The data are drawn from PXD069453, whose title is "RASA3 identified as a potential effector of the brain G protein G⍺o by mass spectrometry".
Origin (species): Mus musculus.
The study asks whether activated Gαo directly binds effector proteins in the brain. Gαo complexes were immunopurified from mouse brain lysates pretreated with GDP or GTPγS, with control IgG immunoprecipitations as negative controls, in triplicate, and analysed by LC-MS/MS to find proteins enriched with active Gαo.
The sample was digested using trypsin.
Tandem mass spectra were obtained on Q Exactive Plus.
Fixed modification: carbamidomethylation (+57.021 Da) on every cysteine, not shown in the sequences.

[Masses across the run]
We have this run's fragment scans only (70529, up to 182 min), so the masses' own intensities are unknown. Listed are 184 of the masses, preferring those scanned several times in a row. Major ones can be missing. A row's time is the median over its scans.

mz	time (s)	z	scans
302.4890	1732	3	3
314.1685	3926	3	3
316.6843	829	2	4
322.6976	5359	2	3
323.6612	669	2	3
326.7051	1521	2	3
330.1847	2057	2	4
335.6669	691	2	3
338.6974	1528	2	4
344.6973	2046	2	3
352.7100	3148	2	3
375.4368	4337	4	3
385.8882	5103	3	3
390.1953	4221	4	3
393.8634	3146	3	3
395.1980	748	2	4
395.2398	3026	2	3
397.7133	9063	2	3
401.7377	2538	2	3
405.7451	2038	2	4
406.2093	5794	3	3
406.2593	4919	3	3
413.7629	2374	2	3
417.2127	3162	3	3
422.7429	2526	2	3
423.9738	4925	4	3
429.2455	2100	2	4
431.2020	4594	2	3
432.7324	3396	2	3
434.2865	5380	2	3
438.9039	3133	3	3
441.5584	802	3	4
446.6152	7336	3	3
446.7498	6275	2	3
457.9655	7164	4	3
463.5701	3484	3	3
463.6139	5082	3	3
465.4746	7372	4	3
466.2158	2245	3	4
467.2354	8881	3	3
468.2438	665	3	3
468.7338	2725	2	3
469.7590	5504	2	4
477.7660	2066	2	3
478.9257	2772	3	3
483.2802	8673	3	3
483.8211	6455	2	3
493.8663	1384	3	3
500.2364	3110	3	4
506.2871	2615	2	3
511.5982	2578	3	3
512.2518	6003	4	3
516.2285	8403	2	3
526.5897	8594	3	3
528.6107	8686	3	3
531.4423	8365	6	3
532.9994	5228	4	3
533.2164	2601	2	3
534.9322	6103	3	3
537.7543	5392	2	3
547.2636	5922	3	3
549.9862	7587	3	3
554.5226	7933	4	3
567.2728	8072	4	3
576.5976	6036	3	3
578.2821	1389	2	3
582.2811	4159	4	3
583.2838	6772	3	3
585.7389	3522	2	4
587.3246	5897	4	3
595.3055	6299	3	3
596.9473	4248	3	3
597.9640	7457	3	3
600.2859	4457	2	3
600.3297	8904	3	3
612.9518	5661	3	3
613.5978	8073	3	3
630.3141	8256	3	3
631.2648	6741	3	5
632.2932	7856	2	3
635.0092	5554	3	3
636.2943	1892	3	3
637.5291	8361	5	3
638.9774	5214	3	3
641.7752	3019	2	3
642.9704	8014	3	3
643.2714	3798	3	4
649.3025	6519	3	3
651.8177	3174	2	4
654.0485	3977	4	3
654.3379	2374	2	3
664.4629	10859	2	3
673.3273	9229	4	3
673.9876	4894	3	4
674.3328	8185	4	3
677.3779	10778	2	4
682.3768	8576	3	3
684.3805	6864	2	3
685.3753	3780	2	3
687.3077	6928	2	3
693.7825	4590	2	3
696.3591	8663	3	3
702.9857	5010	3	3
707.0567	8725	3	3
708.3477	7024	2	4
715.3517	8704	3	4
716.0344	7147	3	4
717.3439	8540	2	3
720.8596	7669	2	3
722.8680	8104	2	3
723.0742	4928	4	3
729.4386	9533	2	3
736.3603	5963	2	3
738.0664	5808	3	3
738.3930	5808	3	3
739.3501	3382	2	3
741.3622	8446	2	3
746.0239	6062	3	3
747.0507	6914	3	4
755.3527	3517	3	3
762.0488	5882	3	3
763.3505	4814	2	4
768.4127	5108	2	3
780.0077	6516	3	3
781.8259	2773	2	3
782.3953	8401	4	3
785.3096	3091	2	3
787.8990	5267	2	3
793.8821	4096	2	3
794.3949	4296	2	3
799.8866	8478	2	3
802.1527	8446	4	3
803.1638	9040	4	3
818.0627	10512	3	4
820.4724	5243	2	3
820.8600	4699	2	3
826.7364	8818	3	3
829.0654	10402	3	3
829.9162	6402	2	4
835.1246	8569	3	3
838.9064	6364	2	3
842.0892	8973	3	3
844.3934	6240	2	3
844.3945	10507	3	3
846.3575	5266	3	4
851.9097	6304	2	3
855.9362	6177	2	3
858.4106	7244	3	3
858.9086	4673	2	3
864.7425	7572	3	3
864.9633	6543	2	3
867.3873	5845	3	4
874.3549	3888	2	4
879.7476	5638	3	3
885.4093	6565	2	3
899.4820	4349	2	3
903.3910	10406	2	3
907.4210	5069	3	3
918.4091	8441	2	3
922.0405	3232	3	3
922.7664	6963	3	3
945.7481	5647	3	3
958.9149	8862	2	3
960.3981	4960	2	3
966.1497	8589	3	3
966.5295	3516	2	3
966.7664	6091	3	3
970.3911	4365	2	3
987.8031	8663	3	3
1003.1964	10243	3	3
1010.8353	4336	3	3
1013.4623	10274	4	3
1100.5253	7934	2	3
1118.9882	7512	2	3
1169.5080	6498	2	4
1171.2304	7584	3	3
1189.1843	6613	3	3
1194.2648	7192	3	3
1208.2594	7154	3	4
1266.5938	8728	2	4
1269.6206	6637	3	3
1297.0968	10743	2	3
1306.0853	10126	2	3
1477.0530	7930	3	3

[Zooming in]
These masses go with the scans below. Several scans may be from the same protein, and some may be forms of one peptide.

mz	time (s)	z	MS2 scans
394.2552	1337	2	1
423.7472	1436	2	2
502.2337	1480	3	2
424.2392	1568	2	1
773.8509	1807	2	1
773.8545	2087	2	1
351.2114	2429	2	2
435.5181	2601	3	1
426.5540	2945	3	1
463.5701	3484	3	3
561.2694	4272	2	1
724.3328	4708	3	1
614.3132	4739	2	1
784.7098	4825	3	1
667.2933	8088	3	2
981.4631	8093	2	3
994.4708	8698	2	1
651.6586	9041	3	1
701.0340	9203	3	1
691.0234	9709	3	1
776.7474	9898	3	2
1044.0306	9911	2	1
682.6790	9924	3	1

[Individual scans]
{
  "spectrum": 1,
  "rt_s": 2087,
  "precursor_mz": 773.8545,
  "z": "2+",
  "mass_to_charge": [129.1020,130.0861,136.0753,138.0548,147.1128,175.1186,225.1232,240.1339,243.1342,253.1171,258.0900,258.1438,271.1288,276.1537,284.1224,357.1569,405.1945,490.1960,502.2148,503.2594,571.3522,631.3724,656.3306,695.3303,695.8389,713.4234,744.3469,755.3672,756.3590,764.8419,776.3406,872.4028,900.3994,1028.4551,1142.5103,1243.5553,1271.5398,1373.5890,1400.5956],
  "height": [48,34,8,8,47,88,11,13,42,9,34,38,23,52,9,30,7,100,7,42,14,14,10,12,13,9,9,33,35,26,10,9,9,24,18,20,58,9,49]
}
Fragment matches: 147.1128 is y1+; 276.1537 is y2+; 405.1945 is y3+; 776.3406 is y6+; 695.3303 is y11++; 271.1288 is b2+; 656.3306 is b5+; 900.3994 is b7+; 1028.4551 is b8+; 1142.5103 is b9+; 1271.5398 is b10+; 1400.5956 is b11+; 129.1020 is y1-H2O+; 130.0861 is y1-NH3+; 258.1438 is y2-H2O+; 502.2148 is y4-NH3+; 253.1171 is b2-H2O+; 243.1342 is a2+; 872.4028 is a7+; 1243.5553 is a10+; 764.8419 is precursor-H2O++
Top hit: [Acetyl]-DLQTRDEQNEEK [85%]
Source protein: Myosin-10 (Myh10, Q61879)

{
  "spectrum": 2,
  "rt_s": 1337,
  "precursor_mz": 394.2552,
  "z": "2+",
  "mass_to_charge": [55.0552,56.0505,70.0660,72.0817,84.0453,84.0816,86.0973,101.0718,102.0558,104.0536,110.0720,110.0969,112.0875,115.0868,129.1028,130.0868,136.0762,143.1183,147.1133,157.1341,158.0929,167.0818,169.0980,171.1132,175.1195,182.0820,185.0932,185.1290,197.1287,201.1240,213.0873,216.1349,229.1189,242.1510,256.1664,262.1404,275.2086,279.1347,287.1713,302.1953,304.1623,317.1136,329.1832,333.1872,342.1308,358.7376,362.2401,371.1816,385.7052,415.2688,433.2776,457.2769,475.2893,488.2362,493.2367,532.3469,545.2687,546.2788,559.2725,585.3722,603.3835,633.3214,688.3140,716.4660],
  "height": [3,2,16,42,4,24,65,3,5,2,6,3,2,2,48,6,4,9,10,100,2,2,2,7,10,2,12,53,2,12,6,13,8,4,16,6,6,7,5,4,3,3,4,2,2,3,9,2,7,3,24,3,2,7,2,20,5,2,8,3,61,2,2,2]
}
Fragment matches: 147.1133 is y1+; 275.2086 is y2+; 362.2401 is y3+; 433.2776 is y4+; 532.3469 is y5+; 603.3835 is y6+; 302.1953 is y6++; 716.4660 is y7+; 358.7376 is y7++; 185.1290 is b2+; 256.1664 is b3+; 129.1028 is y1-H2O+; 130.0868 is y1-NH3+; 415.2688 is y4-H2O+; 585.3722 is y6-H2O+; 157.1341 is a2+; 143.1183 is AV-CO internal; 171.1132 is AV internal; 216.1349 is SK internal; 242.1510 is AVA internal; 287.1713 is ASK internal; 329.1832 is AVAS internal; 72.0817 is imm V; 84.0816 is imm K-NH3; 86.0973 is imm L/I
Top hit: ALAVASKK [99%]
Source protein: Myosin-10 (Myh10, Q61879)

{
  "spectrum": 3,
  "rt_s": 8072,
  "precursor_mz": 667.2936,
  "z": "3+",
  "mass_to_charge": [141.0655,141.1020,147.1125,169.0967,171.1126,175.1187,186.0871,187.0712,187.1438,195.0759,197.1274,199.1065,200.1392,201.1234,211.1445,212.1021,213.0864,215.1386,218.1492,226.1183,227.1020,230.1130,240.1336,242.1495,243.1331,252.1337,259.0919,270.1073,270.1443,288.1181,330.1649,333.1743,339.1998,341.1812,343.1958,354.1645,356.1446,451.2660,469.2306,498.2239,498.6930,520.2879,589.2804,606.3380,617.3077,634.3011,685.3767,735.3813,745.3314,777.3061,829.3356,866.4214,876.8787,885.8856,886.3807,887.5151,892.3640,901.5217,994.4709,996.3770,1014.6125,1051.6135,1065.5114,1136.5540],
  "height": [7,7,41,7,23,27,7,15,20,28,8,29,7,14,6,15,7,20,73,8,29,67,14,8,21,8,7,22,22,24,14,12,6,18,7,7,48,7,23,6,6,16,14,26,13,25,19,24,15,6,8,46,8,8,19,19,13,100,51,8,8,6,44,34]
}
Fragment matches: 147.1125 is y1+; 218.1492 is y2+; 333.1743 is y3+; 634.3011 is y6+; 829.3356 is y14++; 885.8856 is y15++; 230.1130 is b2+; 343.1958 is b3+; 996.3770 is b8+; 200.1392 is y2-H2O+; 201.1234 is y2-NH3+; 745.3314 is y7-NH3+; 876.8787 is y15-H2O++; 212.1021 is b2-H2O+; 213.0864 is b2-NH3+
Top hit: TQLEELEDELQATEDAK + a calcium ion in place of two protons (+37.947 Da) (site open) [40%]
Source protein: Myosin-10 (Myh10, Q61879) (or a close relative), if the peptide is right

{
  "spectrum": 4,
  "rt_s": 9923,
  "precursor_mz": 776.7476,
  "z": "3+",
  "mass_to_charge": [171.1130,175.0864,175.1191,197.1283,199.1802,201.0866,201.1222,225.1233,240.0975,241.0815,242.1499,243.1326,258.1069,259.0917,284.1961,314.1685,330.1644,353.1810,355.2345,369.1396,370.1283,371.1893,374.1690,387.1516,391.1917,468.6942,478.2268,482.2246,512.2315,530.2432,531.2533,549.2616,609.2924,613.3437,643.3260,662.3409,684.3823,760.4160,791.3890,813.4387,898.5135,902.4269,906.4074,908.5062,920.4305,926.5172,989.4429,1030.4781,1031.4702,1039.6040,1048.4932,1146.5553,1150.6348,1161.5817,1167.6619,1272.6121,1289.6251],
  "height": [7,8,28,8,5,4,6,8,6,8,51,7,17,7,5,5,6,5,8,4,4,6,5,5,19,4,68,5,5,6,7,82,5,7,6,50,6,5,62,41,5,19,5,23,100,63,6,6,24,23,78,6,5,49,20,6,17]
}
Fragment matches: 175.1191 is y1+; 391.1917 is y3+; 478.2268 is y4+; 549.2616 is y5+; 662.3409 is y6+; 791.3890 is y7+; 920.4305 is y8+; 1048.4932 is y9+; 1161.5817 is y10+; 1289.6251 is y11+; 284.1961 is b2+; 613.3437 is b5+; 684.3823 is b6+; 813.4387 is b7+; 926.5172 is b8+; 1039.6040 is b9+; 1167.6619 is b10+; 374.1690 is y3-NH3+; 531.2533 is y5-H2O+; 902.4269 is y8-H2O+; 1030.4781 is y9-H2O+; 1031.4702 is y9-NH3+; 1272.6121 is y11-NH3+; 908.5062 is b8-H2O+; 1150.6348 is b10-NH3+; 760.4160 is b13-H2O++; 201.0866 is EA internal; 201.1222 is SL internal; 225.1233 is LE-H2O internal; 240.0975 is QE-H2O internal; 241.0815 is EE-H2O internal; 242.1499 is LQ internal; 243.1326 is LE internal; 258.1069 is QE internal; 259.0917 is EE internal; 314.1685 is LEA internal; 330.1644 is SLE internal; 353.1810 is LQE-H2O internal; 355.2345 is ILQ internal; 369.1396 is QEE-H2O internal; 371.1893 is LQE internal; 387.1516 is QEE internal
Top hit: [Acetyl]-LKSLEAEILQLQEELASSER [70%]; LK[Acetyl]SLEAEILQLQEELASSER [5%]
Source protein: Myosin-10 (Myh10, Q61879), if the peptide is right

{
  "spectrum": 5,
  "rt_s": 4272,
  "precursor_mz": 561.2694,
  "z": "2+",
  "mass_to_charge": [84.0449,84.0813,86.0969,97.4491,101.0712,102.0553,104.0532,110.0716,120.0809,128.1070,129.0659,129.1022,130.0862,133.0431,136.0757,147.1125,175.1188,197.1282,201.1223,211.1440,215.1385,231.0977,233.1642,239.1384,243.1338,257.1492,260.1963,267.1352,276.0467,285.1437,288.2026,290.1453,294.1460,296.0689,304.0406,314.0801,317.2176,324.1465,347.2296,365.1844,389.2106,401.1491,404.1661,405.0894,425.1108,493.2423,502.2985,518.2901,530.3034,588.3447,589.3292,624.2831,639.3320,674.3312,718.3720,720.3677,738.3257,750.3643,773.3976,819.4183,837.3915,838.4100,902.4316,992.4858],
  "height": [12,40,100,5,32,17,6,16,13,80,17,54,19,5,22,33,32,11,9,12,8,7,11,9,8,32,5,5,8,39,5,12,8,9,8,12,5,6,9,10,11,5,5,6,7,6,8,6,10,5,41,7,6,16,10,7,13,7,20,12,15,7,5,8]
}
Fragment matches: 147.1125 is y1+; 294.1460 is y2+; 365.1844 is y3+; 493.2423 is y4+; 624.2831 is y5+; 738.3257 is y6+; 837.3915 is y7+; 285.1437 is b2+; 129.1022 is y1-H2O+; 130.0862 is y1-NH3+; 674.3312 is y6-CH4SO+; 773.3976 is y7-CH4SO+; 902.4316 is y8-CH4SO+; 267.1352 is b2-H2O+; 128.1070 is a1+; 257.1492 is a2+; 84.0449 is imm E-H2O; 84.0813 is imm K-NH3; 86.0969 is imm L/I; 101.0712 is imm Q; 102.0553 is imm E; 104.0532 is imm M
Top hit: [Acetyl]-LEVNMQAM[Oxidation]K [80%]
Source protein: Myosin-10 (Myh10, Q61879), if the peptide is right

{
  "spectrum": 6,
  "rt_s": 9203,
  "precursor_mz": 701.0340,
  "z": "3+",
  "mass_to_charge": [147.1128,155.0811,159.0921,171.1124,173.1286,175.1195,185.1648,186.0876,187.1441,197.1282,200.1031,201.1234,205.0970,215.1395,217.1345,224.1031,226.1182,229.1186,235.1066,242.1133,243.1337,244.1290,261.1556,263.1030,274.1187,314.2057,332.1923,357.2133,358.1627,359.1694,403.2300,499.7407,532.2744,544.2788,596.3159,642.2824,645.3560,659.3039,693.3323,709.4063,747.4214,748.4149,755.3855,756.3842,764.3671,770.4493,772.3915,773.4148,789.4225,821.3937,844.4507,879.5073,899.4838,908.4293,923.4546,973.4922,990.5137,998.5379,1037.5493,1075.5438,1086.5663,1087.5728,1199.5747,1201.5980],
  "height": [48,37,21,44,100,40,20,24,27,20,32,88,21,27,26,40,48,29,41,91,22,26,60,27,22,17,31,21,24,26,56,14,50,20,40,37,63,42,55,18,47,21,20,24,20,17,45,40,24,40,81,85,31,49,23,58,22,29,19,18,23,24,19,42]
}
Fragment matches: 147.1128 is y1+; 261.1556 is y2+; 332.1923 is y3+; 403.2300 is y4+; 532.2744 is y5+; 645.3560 is y6+; 773.4148 is y7+; 844.4507 is y8+; 973.4922 is y9+; 1201.5980 is y11+; 171.1124 is b1+; 544.2788 is b4+; 659.3039 is b5+; 772.3915 is b6+; 244.1290 is y2-NH3+; 756.3842 is y7-NH3+; 642.2824 is b5-NH3+; 499.7407 is b8-NH3++; 357.2133 is DLK internal; 358.1627 is EID internal
Top hit: [Acetyl]-KMEIDLKDLEAQIEAANK [90%]
Source protein: Myosin-10 (Myh10, Q61879)

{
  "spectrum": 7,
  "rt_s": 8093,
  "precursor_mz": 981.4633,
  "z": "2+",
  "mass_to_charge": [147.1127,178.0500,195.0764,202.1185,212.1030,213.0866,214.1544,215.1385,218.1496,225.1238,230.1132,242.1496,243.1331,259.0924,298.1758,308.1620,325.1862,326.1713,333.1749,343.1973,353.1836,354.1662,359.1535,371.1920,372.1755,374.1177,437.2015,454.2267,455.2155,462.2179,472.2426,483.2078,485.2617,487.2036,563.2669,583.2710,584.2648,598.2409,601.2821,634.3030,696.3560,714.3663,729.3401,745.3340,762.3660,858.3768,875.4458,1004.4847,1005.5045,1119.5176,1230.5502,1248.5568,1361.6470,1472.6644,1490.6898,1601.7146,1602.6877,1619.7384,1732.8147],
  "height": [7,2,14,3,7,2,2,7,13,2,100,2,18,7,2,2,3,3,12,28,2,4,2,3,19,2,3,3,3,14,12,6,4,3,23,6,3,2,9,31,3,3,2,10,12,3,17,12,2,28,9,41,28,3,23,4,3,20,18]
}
Fragment matches: 147.1127 is y1+; 218.1496 is y2+; 333.1749 is y3+; 462.2179 is y4+; 563.2669 is y5+; 634.3030 is y6+; 762.3660 is y7+; 875.4458 is y8+; 1004.4847 is y9+; 1119.5176 is y10+; 1248.5568 is y11+; 1361.6470 is y12+; 1490.6898 is y13+; 1619.7384 is y14+; 1732.8147 is y15+; 230.1132 is b2+; 343.1973 is b3+; 472.2426 is b4+; 601.2821 is b5+; 714.3663 is b6+; 745.3340 is y7-NH3+; 1230.5502 is y11-H2O+; 1472.6644 is y13-H2O+; 1601.7146 is y14-H2O+; 1602.6877 is y14-NH3+; 212.1030 is b2-H2O+; 213.0866 is b2-NH3+; 325.1862 is b3-H2O+; 326.1713 is b3-NH3+; 454.2267 is b4-H2O+; 455.2155 is b4-NH3+; 583.2710 is b5-H2O+; 696.3560 is b6-H2O+; 202.1185 is a2+; 214.1544 is QL-CO internal; 215.1385 is LE-CO internal; 225.1238 is LE-H2O internal; 242.1496 is QL internal; 243.1331 is LE internal; 259.0924 is EE internal; 353.1836 is QLE-H2O internal; 354.1662 is LEE-H2O internal; 371.1920 is QLE internal; 372.1755 is LEE internal; 374.1177 is EDE internal; 485.2617 is LEEL internal; 487.2036 is ELED internal
Top hit: TQLEELEDELQATEDAK [99%]
Source protein: Myosin-10 (Myh10, Q61879) (or a close relative)

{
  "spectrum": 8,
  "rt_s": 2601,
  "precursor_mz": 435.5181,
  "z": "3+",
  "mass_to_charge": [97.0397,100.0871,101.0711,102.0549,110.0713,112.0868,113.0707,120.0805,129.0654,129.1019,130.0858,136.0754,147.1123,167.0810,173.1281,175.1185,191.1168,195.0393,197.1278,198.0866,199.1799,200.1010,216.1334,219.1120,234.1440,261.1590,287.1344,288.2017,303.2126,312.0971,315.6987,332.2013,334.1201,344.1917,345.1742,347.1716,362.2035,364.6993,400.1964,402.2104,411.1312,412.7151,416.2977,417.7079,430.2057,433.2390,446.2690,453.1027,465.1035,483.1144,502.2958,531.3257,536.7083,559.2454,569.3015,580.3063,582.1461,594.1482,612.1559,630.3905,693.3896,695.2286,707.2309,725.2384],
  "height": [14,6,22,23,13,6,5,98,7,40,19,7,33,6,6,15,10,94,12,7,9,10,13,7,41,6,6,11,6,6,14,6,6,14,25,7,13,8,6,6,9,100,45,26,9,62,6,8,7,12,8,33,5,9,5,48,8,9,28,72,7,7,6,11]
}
Fragment matches: 147.1123 is y1+; 234.1440 is y2+; 362.2035 is y3+; 433.2390 is y4+; 580.3063 is y5+; 693.3896 is y6+; 483.1144 is b4+; 612.1559 is b5+; 725.2384 is b6+; 129.1019 is y1-H2O+; 130.0858 is y1-NH3+; 216.1334 is y2-H2O+; 344.1917 is y3-H2O+; 345.1742 is y3-NH3+; 465.1035 is b4-H2O+; 594.1482 is b5-H2O+; 707.2309 is b6-H2O+; 287.1344 is AQS internal; 347.1716 is FAQ internal; 101.0711 is imm Q; 102.0549 is imm E; 112.0868 is imm R-NH3; 120.0805 is imm F
Top hit: ASRDEIFAQSK plus an iron(III) ion in place of three protons (+52.911 Da), site not determined [90%]
Source protein: Myosin-10 (Myh10, Q61879)

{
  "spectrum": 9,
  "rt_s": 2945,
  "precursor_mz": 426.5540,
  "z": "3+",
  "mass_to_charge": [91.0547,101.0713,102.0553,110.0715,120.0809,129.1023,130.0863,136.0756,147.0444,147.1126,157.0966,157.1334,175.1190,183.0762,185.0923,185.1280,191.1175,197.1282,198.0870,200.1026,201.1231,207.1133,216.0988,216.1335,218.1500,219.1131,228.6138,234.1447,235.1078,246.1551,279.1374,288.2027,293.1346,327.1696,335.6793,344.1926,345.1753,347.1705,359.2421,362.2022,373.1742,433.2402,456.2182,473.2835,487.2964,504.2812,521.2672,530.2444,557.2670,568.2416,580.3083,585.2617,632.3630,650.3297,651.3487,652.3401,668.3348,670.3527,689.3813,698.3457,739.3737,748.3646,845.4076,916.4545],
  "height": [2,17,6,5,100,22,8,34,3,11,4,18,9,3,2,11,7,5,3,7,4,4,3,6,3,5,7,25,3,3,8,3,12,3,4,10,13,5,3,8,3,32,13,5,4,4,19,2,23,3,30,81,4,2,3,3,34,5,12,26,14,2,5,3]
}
Relative to scan 8, the neutral mass is about 26.89 Da lighter. Shared peaks include that scan's y1+, y2+, y3+, y4+ and y5+. Shifted by that mass: that scan's b4+ to 456.2182, b5+ to 585.2617, b6+ to 698.3457.
Fragment matches: 147.1126 is y1+; 234.1447 is y2+; 362.2022 is y3+; 433.2402 is y4+; 580.3083 is y5+; 185.0923 is b2+; 456.2182 is b4+; 228.6138 is b4++; 585.2617 is b5+; 293.1346 is b5++; 698.3457 is b6+; 845.4076 is b7+; 916.4545 is b8+; 129.1023 is y1-H2O+; 130.0863 is y1-NH3+; 216.1335 is y2-H2O+; 344.1926 is y3-H2O+; 345.1753 is y3-NH3+; 557.2670 is b10-H2O++; 157.0966 is a2+; 670.3527 is a6+; 191.1175 is FA-CO internal; 198.0870 is QS-H2O internal; 200.1026 is AQ internal; 216.0988 is QS internal; 219.1131 is FA internal; 347.1705 is FAQ internal; 101.0713 is imm Q; 102.0553 is imm E; 120.0809 is imm F
Top hit: [Delta:H(2)C(2)]-ASRDEIFAQSK [90%]
Source protein: Myosin-10 (Myh10, Q61879)

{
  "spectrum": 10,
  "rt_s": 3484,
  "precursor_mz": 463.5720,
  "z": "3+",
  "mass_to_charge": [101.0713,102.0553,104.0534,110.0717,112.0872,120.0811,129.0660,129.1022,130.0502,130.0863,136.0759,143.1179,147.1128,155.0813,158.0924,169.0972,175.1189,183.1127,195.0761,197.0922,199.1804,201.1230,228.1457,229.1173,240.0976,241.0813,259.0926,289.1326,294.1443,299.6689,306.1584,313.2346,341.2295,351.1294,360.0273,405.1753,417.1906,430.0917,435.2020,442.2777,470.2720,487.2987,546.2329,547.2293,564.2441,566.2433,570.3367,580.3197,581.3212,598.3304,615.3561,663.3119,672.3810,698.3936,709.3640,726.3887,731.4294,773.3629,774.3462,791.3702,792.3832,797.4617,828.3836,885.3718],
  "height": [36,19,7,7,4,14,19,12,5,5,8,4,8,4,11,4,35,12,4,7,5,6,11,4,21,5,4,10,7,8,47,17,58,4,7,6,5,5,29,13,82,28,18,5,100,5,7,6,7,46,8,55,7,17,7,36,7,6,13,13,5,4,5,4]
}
Fragment matches: 175.1189 is y1+; 306.1584 is y2+; 435.2020 is y3+; 564.2441 is y4+; 663.3119 is y5+; 791.3702 is y6+; 228.1457 is b2+; 341.2295 is b3+; 470.2720 is b4+; 598.3304 is b5+; 299.6689 is b5++; 726.3887 is b6+; 158.0924 is y1-NH3+; 289.1326 is y2-NH3+; 417.1906 is y3-H2O+; 546.2329 is y4-H2O+; 773.3629 is y6-H2O+; 774.3462 is y6-NH3+; 580.3197 is b5-H2O+; 709.3640 is b6-NH3+; 313.2346 is a3+; 442.2777 is a4+; 570.3367 is a5+; 698.3936 is a6+; 201.1230 is VE-CO internal; 229.1173 is VE internal; 241.0813 is EE-H2O internal; 259.0926 is EE internal; 101.0713 is imm Q; 102.0553 is imm E; 104.0534 is imm M; 112.0872 is imm R-NH3
Top hit: RALEQQVEEMR [99%]
Source protein: Myosin-10 (Myh10, Q61879)

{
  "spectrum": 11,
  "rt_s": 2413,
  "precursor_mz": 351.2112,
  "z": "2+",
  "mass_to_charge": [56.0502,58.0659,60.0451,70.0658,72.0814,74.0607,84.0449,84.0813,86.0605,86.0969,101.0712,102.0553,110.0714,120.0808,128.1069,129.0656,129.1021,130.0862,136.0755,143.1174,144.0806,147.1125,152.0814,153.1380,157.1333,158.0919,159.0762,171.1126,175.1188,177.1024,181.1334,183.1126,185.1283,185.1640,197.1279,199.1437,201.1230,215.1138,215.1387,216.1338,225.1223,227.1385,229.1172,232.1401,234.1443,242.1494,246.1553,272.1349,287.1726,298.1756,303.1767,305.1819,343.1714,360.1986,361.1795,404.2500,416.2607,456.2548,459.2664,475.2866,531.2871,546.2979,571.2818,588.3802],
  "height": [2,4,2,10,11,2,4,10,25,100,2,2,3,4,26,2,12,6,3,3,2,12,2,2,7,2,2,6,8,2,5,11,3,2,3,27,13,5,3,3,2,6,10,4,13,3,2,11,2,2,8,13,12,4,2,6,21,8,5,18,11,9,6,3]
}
Fragment matches: 147.1125 is y1+; 234.1443 is y2+; 305.1819 is y3+; 404.2500 is y4+; 475.2866 is y5+; 227.1385 is b2+; 298.1756 is b3+; 129.1021 is y1-H2O+; 130.0862 is y1-NH3+; 216.1338 is y2-H2O+; 287.1726 is y3-H2O+; 86.0605 is a1+; 199.1437 is a2+; 143.1174 is AV-CO internal; 157.1333 is LA-CO internal; 159.0762 is AS internal; 171.1126 is AV internal; 185.1283 is LA internal; 242.1494 is AVA internal; 60.0451 is imm S; 72.0814 is imm V; 84.0813 is imm K-NH3; 86.0969 is imm L/I
Top hit: [Acetyl]-ALAVASK [85%]
Source protein: Myosin-10 (Myh10, Q61879) (or a close relative)

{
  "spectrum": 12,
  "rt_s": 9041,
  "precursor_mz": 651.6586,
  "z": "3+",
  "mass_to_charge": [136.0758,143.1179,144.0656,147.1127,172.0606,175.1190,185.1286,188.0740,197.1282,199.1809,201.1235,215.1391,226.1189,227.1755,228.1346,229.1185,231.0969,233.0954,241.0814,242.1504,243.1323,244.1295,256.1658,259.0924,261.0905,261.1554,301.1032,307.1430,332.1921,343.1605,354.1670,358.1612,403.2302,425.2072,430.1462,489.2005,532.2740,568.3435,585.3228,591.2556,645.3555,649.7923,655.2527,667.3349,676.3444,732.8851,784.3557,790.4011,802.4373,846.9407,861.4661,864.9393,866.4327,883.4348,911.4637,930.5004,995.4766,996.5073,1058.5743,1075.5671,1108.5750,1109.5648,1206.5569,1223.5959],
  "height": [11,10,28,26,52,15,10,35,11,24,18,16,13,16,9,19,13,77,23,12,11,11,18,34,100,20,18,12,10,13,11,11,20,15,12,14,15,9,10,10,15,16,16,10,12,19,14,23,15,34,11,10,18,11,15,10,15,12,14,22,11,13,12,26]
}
Fragment matches: none made
Top hit: unknown

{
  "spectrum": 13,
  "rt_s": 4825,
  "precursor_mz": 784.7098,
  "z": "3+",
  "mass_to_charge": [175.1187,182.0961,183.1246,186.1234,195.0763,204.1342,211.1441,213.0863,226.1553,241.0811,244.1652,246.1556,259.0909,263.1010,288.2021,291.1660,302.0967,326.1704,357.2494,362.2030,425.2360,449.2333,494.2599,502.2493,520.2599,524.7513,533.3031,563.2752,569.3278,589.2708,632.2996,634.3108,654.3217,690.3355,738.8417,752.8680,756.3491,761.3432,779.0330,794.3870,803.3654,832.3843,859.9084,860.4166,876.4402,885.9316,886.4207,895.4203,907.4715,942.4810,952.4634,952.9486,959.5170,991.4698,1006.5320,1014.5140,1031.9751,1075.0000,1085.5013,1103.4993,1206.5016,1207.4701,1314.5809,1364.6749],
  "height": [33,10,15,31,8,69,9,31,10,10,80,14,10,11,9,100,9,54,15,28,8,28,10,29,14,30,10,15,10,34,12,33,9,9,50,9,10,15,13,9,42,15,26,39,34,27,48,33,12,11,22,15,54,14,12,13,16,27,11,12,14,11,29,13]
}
Fragment matches: 204.1342 is y2+; 291.1660 is y3+; 362.2030 is y4+; 449.2333 is y5+; 563.2752 is y6+; 634.3108 is y7+; 876.4402 is y9+; 991.4698 is y10+; 1085.5013 is y20++; 183.1246 is b1+; 520.2599 is b4+; 524.7513 is b8++; 589.2708 is b9++; 738.8417 is b12++; 803.3654 is b13++; 859.9084 is b14++; 895.4203 is b15++; 952.4634 is b16++; 1075.0000 is b19++; 1103.4993 is b20++; 186.1234 is y2-H2O+; 502.2493 is b4-H2O+; 886.4207 is b15-H2O++; 779.0330 is precursor-NH3+++; 860.4166 is b14++ 13C
Top hit: [Delta:H(2)C(2)]-RHAEQERDELADEIANSASGK [60%]
Source protein: Myosin-10 (Myh10, Q61879), if the peptide is right

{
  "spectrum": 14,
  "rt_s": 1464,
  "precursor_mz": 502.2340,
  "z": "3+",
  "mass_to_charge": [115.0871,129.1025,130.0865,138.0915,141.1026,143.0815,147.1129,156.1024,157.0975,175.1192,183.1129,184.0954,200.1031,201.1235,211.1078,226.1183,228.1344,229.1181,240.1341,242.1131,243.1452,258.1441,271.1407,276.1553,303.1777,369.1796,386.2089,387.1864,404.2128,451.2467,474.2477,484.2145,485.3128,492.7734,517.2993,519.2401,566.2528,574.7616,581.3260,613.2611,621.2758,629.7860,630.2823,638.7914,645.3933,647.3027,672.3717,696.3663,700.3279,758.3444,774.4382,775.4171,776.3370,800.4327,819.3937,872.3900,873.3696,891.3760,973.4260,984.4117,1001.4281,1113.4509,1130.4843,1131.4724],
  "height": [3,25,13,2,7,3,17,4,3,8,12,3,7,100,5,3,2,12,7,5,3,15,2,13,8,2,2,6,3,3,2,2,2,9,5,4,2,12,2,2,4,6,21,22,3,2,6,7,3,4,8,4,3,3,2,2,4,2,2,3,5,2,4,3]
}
Compared with scan 1, the neutral mass is about 42.01 Da lighter. Recurring here: that scan's y1+, y2+ and y6+. Shifted by that mass: that scan's b2+ to 229.1181.
Fragment matches: 147.1129 is y1+; 276.1553 is y2+; 519.2401 is y4+; 647.3027 is y5+; 776.3370 is y6+; 891.3760 is y7+; 574.7616 is y9++; 638.7914 is y10++; 229.1181 is b2+; 129.1025 is y1-H2O+; 130.0865 is y1-NH3+; 258.1441 is y2-H2O+; 387.1864 is y3-H2O+; 566.2528 is y9-NH3++; 629.7860 is y10-H2O++; 211.1078 is b2-H2O+; 201.1235 is a2+
Top hit: DLQTRDEQNEEK [99%]
Source protein: Myosin-10 (Myh10, Q61879)

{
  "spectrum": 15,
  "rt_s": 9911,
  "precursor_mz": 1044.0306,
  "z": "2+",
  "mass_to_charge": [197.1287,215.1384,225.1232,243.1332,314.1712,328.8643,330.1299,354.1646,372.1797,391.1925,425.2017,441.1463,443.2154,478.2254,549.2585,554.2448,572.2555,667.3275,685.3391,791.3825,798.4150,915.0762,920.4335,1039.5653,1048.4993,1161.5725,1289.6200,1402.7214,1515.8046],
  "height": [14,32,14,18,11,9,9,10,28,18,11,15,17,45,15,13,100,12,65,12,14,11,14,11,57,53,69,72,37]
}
Fragment matches: 391.1925 is y3+; 478.2254 is y4+; 549.2585 is y5+; 791.3825 is y7+; 920.4335 is y8+; 1048.4993 is y9+; 1161.5725 is y10+; 1289.6200 is y11+; 1402.7214 is y12+; 1515.8046 is y13+; 243.1332 is b2+; 372.1797 is b3+; 443.2154 is b4+; 572.2555 is b5+; 685.3391 is b6+; 798.4150 is b7+; 1039.5653 is b9+; 225.1232 is b2-H2O+; 354.1646 is b3-H2O+; 425.2017 is b4-H2O+; 554.2448 is b5-H2O+; 667.3275 is b6-H2O+; 215.1384 is a2+; 314.1712 is LEA internal; 330.1299 is EAE internal
Top hit: [Acetyl]-SLEAEILQLQEELASSER [75%]
Source protein: Myosin-10 (Myh10, Q61879), if the peptide is right

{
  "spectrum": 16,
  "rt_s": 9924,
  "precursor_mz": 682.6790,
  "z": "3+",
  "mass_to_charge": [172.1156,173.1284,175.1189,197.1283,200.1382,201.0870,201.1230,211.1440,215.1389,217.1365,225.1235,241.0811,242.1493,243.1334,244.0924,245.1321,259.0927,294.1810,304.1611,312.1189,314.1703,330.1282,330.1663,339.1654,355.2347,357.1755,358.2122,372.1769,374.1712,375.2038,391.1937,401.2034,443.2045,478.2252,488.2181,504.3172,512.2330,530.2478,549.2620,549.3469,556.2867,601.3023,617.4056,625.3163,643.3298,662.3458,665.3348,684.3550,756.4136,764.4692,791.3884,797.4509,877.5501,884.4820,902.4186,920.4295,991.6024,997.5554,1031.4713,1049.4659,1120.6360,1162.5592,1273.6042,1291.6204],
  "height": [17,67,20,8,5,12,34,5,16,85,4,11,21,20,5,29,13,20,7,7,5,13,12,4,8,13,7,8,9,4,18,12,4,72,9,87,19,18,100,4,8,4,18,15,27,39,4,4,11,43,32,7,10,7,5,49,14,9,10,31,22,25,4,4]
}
Fragment matches: 175.1189 is y1+; 304.1611 is y2+; 391.1937 is y3+; 478.2252 is y4+; 549.2620 is y5+; 662.3458 is y6+; 791.3884 is y7+; 920.4295 is y8+; 1049.4659 is y9+; 1162.5592 is y10+; 201.1230 is b2+; 330.1663 is b3+; 401.2034 is b4+; 530.2478 is b5+; 643.3298 is b6+; 756.4136 is b7+; 997.5554 is b9+; 374.1712 is y3-NH3+; 902.4186 is y8-H2O+; 1031.4713 is y9-H2O+; 512.2330 is b5-H2O+; 625.3163 is b6-H2O+; 173.1284 is a2+; 201.0870 is EA internal; 215.1389 is LE-CO internal; 225.1235 is LE-H2O internal; 241.0811 is Q[Deamidated]E-H2O internal; 242.1493 is LQ internal; 243.1334 is LE internal; 259.0927 is Q[Deamidated]E internal; 312.1189 is EAE-H2O internal; 314.1703 is LEA internal; 330.1282 is EAE internal; 355.2347 is ILQ internal; 372.1769 is LQ[Deamidated]E internal
Top hit: SLEAEILQLQ[Deamidated]EELASSER [99%]
Source protein: Myosin-10 (Myh10, Q61879)

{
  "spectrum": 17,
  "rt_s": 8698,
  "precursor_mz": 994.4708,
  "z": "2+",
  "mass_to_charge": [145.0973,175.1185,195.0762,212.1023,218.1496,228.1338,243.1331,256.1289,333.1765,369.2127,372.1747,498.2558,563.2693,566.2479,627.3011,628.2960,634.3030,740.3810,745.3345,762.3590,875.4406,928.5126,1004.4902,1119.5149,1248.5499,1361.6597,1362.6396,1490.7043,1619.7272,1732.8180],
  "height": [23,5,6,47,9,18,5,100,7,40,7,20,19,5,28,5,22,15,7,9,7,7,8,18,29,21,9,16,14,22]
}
Relative to scan 7, the neutral mass is about 26.02 Da heavier. Recurring here: that scan's y6+, y7+, y8+, y9+, y10+, y11+, y14+ and y15+. Shifted by that mass: that scan's b2+ to 256.1289, b3+ to 369.2127, b4+ to 498.2558, b5+ to 627.3011, b6+ to 740.3810.
Fragment matches: 218.1496 is y2+; 333.1765 is y3+; 563.2693 is y5+; 634.3030 is y6+; 762.3590 is y7+; 875.4406 is y8+; 1004.4902 is y9+; 1119.5149 is y10+; 1248.5499 is y11+; 1619.7272 is y14+; 1732.8180 is y15+; 256.1289 is b2+; 369.2127 is b3+; 498.2558 is b4+; 627.3011 is b5+; 740.3810 is b6+; 745.3345 is y7-NH3+; 228.1338 is a2+; 243.1331 is LE internal; 372.1747 is LEE internal
Top hit: [Delta:H(2)C(2)]-TQLEELEDELQATEDAK [85%]
Source protein: Myosin-10 (Myh10, Q61879) (or a close relative)

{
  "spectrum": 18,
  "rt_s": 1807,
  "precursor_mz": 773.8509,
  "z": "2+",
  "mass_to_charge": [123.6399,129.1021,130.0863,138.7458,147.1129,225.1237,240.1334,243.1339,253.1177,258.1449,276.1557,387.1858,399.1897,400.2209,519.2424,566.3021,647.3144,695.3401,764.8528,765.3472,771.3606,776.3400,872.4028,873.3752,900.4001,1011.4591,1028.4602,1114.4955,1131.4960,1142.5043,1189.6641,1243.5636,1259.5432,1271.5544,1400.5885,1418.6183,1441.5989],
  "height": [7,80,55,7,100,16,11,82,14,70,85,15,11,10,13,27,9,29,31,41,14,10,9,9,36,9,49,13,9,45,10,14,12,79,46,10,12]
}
The same precursor as scan 1, but 5 min earlier. Shared peaks include scan 1's b8+, b9+, b10+, b11+, y1+, y2+, y6+ and y11++.
Fragment matches: 147.1129 is y1+; 276.1557 is y2+; 519.2424 is y4+; 776.3400 is y6+; 695.3401 is y11++; 399.1897 is b3+; 771.3606 is b6+; 900.4001 is b7+; 1028.4602 is b8+; 1142.5043 is b9+; 1271.5544 is b10+; 1400.5885 is b11+; 129.1021 is y1-H2O+; 130.0863 is y1-NH3+; 258.1449 is y2-H2O+; 387.1858 is y3-H2O+; 1131.4960 is y9-NH3+; 1259.5432 is y10-NH3+; 253.1177 is b2-H2O+; 243.1339 is a2+; 764.8528 is precursor-H2O++; 765.3472 is precursor-NH3++
Top hit: [Acetyl]-DLQTRDEQNEEK [90%]
Source protein: Myosin-10 (Myh10, Q61879)

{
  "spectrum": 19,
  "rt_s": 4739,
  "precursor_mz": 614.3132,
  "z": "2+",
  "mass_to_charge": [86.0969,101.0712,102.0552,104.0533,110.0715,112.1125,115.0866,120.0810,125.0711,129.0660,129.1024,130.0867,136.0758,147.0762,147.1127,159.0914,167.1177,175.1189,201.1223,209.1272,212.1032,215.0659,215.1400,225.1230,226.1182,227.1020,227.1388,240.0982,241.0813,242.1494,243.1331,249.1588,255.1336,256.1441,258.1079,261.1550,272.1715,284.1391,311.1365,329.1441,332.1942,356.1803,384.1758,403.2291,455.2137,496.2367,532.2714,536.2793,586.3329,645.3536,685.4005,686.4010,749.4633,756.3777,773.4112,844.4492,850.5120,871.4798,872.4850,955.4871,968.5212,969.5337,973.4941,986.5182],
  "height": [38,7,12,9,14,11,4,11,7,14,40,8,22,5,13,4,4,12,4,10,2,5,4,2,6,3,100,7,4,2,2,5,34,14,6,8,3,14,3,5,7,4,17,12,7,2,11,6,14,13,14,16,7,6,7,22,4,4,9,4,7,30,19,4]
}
Against scan 6, the neutral mass is about 873.47 Da lighter. Recurring here: scan 6's y2+, y3+, y4+, y5+, y6+, y7+, y8+ and y9+.
Fragment matches: 147.1127 is y1+; 261.1550 is y2+; 332.1942 is y3+; 403.2291 is y4+; 532.2714 is y5+; 645.3536 is y6+; 773.4112 is y7+; 844.4492 is y8+; 973.4941 is y9+; 255.1336 is b2+; 384.1758 is b3+; 455.2137 is b4+; 129.1024 is y1-H2O+; 130.0867 is y1-NH3+; 955.4871 is y9-H2O+; 227.1388 is a2+; 356.1803 is a3+; 215.1400 is LE-CO internal; 225.1230 is LE-H2O internal; 242.1494 is QI internal; 243.1331 is LE internal; 311.1365 is EAQ-H2O internal; 329.1441 is EAQ internal; 86.0969 is imm L/I; 101.0712 is imm Q; 102.0552 is imm E
Top hit: [Delta:H(2)C(2)]-DLEAQIEAANK [85%]
Source protein: Myosin-10 (Myh10, Q61879)

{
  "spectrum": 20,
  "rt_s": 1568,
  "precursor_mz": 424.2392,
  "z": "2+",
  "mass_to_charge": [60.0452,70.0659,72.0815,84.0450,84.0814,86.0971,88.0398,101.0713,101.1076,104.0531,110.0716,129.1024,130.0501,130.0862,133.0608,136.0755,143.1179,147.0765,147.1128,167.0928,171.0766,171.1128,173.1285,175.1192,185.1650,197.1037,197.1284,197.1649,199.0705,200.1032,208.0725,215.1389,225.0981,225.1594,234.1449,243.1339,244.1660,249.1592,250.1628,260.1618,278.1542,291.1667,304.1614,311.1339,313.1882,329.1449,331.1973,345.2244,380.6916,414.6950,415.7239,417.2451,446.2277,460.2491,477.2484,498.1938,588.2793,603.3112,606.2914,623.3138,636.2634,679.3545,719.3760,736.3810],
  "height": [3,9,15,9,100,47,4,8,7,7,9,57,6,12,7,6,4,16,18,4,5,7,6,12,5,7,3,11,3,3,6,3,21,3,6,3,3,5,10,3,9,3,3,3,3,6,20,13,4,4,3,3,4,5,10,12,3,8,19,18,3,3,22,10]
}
Fragment matches: 147.1128 is y1+; 278.1542 is y2+; 477.2484 is y4+; 606.2914 is y5+; 719.3760 is y6+; 129.1024 is y1-H2O+; 130.0862 is y1-NH3+; 225.1594 is b2-NH3+; 101.1076 is a1+; 415.7239 is precursor-NH3++; 329.1449 is Q[Deamidated]AQ internal; 84.0450 is imm Q-NH3; 84.0814 is imm K-NH3; 86.0971 is imm L/I; 101.0713 is imm Q; 104.0531 is imm M
Top hit: KLQ[Deamidated]AQMK [98%]
Source protein: Myosin-10 (Myh10, Q61879) (or a close relative)

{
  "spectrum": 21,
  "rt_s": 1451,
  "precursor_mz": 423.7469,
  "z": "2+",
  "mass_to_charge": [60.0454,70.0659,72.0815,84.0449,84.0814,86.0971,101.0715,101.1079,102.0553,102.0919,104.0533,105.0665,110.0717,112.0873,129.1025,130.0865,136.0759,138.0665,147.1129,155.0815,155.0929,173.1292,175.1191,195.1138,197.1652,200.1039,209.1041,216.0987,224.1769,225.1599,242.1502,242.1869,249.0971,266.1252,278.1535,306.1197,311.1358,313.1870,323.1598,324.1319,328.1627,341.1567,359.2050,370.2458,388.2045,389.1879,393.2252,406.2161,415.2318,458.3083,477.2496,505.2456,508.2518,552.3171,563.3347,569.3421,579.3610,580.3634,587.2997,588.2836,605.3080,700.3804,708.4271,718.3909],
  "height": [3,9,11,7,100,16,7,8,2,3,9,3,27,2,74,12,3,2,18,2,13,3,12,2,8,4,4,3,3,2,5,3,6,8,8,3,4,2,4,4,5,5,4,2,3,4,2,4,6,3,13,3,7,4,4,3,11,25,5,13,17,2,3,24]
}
Compared with scan 20, this peptide measures about 0.98 Da lighter. Shared peaks include that scan's y1+, y2+ and y4+. Shifted by that mass: that scan's y5+ to 605.3080, y6+ to 718.3909.
Fragment matches: 147.1129 is y1+; 278.1535 is y2+; 406.2161 is y3+; 477.2496 is y4+; 605.3080 is y5+; 718.3909 is y6+; 242.1869 is b2+; 370.2458 is b3+; 569.3421 is b5+; 700.3804 is b6+; 129.1025 is y1-H2O+; 130.0865 is y1-NH3+; 388.2045 is y3-H2O+; 389.1879 is y3-NH3+; 588.2836 is y5-NH3+; 224.1769 is b2-H2O+; 225.1599 is b2-NH3+; 552.3171 is b5-NH3+; 101.1079 is a1+; 415.2318 is precursor-NH3++; 313.1870 is LQA internal; 328.1627 is QAQ internal; 84.0449 is imm Q-NH3; 84.0814 is imm K-NH3; 86.0971 is imm L/I; 101.0715 is imm Q; 104.0533 is imm M
Top hit: KLQAQMK [99%]
Source protein: Myosin-10 (Myh10, Q61879) (or a close relative)

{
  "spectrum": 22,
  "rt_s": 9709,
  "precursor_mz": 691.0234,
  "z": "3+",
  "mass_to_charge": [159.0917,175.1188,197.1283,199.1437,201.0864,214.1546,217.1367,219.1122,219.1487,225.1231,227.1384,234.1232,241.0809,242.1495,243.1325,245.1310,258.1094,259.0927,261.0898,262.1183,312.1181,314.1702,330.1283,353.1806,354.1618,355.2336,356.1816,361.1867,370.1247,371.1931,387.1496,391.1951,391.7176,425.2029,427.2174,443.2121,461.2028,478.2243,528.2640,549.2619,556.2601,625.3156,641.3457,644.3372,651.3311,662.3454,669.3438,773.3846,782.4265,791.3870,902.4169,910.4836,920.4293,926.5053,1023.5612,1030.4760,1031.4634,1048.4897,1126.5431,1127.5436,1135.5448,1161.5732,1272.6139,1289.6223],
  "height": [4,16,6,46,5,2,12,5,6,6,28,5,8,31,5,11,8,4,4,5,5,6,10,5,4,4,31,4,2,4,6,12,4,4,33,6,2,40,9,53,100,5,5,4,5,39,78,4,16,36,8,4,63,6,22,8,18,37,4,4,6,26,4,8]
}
Compared with scan 16, the neutral mass is about 25.03 Da heavier. The peaks in common include scan 16's y1+, y3+, y4+, y5+, y6+, y7+ and y8+.
Fragment matches: 175.1188 is y1+; 391.1951 is y3+; 478.2243 is y4+; 549.2619 is y5+; 662.3454 is y6+; 791.3870 is y7+; 920.4293 is y8+; 1048.4897 is y9+; 1161.5732 is y10+; 1289.6223 is y11+; 227.1384 is b2+; 356.1816 is b3+; 427.2174 is b4+; 556.2601 is b5+; 669.3438 is b6+; 782.4265 is b7+; 910.4836 is b8+; 1023.5612 is b9+; 461.2028 is y4-NH3+; 644.3372 is y6-H2O+; 902.4169 is y8-H2O+; 1030.4760 is y9-H2O+; 1031.4634 is y9-NH3+; 1272.6139 is y11-NH3+; 651.3311 is b6-H2O+; 199.1437 is a2+; 528.2640 is a5+; 641.3457 is a6+; 201.0864 is EA internal; 214.1546 is LQ-CO internal; 225.1231 is LE-H2O internal; 241.0809 is EE-H2O internal; 242.1495 is LQ internal; 243.1325 is LE internal; 258.1094 is QE internal; 259.0927 is EE internal; 312.1181 is EAE-H2O internal; 314.1702 is LEA internal; 330.1283 is EAE internal; 353.1806 is LQE-H2O internal; 355.2336 is ILQ internal; 371.1931 is LQE internal; 387.1496 is QEE internal; 443.2121 is LEAE internal
Top hit: [Delta:H(2)C(2)]-SLEAEILQLQEELASSER [85%]
Source protein: Myosin-10 (Myh10, Q61879)

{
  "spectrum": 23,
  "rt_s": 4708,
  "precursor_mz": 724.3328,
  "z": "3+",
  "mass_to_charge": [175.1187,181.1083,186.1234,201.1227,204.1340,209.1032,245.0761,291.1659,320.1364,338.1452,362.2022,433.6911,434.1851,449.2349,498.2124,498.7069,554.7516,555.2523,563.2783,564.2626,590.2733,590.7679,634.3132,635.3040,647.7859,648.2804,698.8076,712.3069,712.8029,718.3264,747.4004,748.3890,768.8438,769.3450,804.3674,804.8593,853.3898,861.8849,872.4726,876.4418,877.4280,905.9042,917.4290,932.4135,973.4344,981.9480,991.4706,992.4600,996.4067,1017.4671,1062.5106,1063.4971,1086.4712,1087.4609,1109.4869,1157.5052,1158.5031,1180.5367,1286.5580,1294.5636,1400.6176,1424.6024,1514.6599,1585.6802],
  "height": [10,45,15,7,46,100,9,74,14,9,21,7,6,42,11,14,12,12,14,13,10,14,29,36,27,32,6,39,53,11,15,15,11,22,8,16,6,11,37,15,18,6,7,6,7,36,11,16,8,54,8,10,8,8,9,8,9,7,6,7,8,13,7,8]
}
Fragment matches: 204.1340 is y2+; 291.1659 is y3+; 362.2022 is y4+; 449.2349 is y5+; 563.2783 is y6+; 634.3132 is y7+; 747.4004 is y8+; 876.4418 is y9+; 991.4706 is y10+; 1062.5106 is y11+; 917.4290 is y17++; 981.9480 is y18++; 1017.4671 is y19++; 209.1032 is b2+; 338.1452 is b3+; 434.1851 is b7++; 996.4067 is b8+; 498.7069 is b8++; 1109.4869 is b9+; 555.2523 is b9++; 1180.5367 is b10+; 590.7679 is b10++; 648.2804 is b11++; 1424.6024 is b12+; 712.8029 is b12++; 769.3450 is b13++; 804.8593 is b14++; 861.8849 is b15++; 186.1234 is y2-H2O+; 973.4344 is y18-NH3++; 320.1364 is b3-H2O+; 932.4135 is b17-NH3++; 181.1083 is a2+; 718.3264 is precursor-H2O+++; 245.0761 is DE internal
Top hit: HAEQ[Deamidated]ERDELADEIANSASGK [90%]
Source protein: Myosin-10 (Myh10, Q61879)

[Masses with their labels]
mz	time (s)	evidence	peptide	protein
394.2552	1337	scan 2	ALAVASKK	Myh10
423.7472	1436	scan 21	KLQAQMK	Myh10 (or a close relative)
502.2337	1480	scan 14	DLQTRDEQNEEK	Myh10
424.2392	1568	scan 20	KLQ[Deamidated]AQMK	Myh10 (or a close relative)
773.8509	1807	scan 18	[Acetyl]-DLQTRDEQNEEK	Myh10
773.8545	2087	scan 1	[Acetyl]-DLQTRDEQNEEK	Myh10
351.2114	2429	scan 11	[Acetyl]-ALAVASK	Myh10 (or a close relative)
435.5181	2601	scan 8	ASRDEIFAQSK with an iron(III) ion in place of three protons (+52.911 Da) (unlocalised)	Myh10
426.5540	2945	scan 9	[Delta:H(2)C(2)]-ASRDEIFAQSK	Myh10
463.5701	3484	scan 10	RALEQQVEEMR	Myh10
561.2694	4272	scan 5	[Acetyl]-LEVNMQAM[Oxidation]K (uncertain)	Myh10, if the peptide is right
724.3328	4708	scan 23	HAEQ[Deamidated]ERDELADEIANSASGK	Myh10
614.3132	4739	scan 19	[Delta:H(2)C(2)]-DLEAQIEAANK	Myh10
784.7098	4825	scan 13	[Delta:H(2)C(2)]-RHAEQERDELADEIANSASGK (uncertain)	Myh10, if the peptide is right
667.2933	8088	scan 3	TQLEELEDELQATEDAK and a calcium ion in place of two protons (+37.947 Da), position not fixed by the fragments (only a guess)	Myh10 (or a close relative), if the peptide is right
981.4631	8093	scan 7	TQLEELEDELQATEDAK	Myh10 (or a close relative)
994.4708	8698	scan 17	[Delta:H(2)C(2)]-TQLEELEDELQATEDAK	Myh10 (or a close relative)
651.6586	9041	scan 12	not assigned	-
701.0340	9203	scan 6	[Acetyl]-KMEIDLKDLEAQIEAANK	Myh10
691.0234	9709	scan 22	[Delta:H(2)C(2)]-SLEAEILQLQEELASSER	Myh10
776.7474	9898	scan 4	[Acetyl]-LKSLEAEILQLQEELASSER (uncertain)	Myh10, if the peptide is right
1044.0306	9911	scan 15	[Acetyl]-SLEAEILQLQEELASSER (uncertain)	Myh10, if the peptide is right
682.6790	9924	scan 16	SLEAEILQLQ[Deamidated]EELASSER	Myh10

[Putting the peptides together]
- Scans 1, 2, 6, 7, 8, 9, 10, 11, 14, 16, 17, 18, 19, 20, 21, 22 and 23: 11 peptides of Myosin-10 (Myh10, Q61879). These scans cover residues 1535-1562, 1579-1590, 1613-1638, 1649-1655, 1666-1676, 1684-1701 and 1705-1724 of its 1976 residues. 3 of the peptides could also come from a close relative. Scans 3, 4, 5, 13 and 15 may belong here too.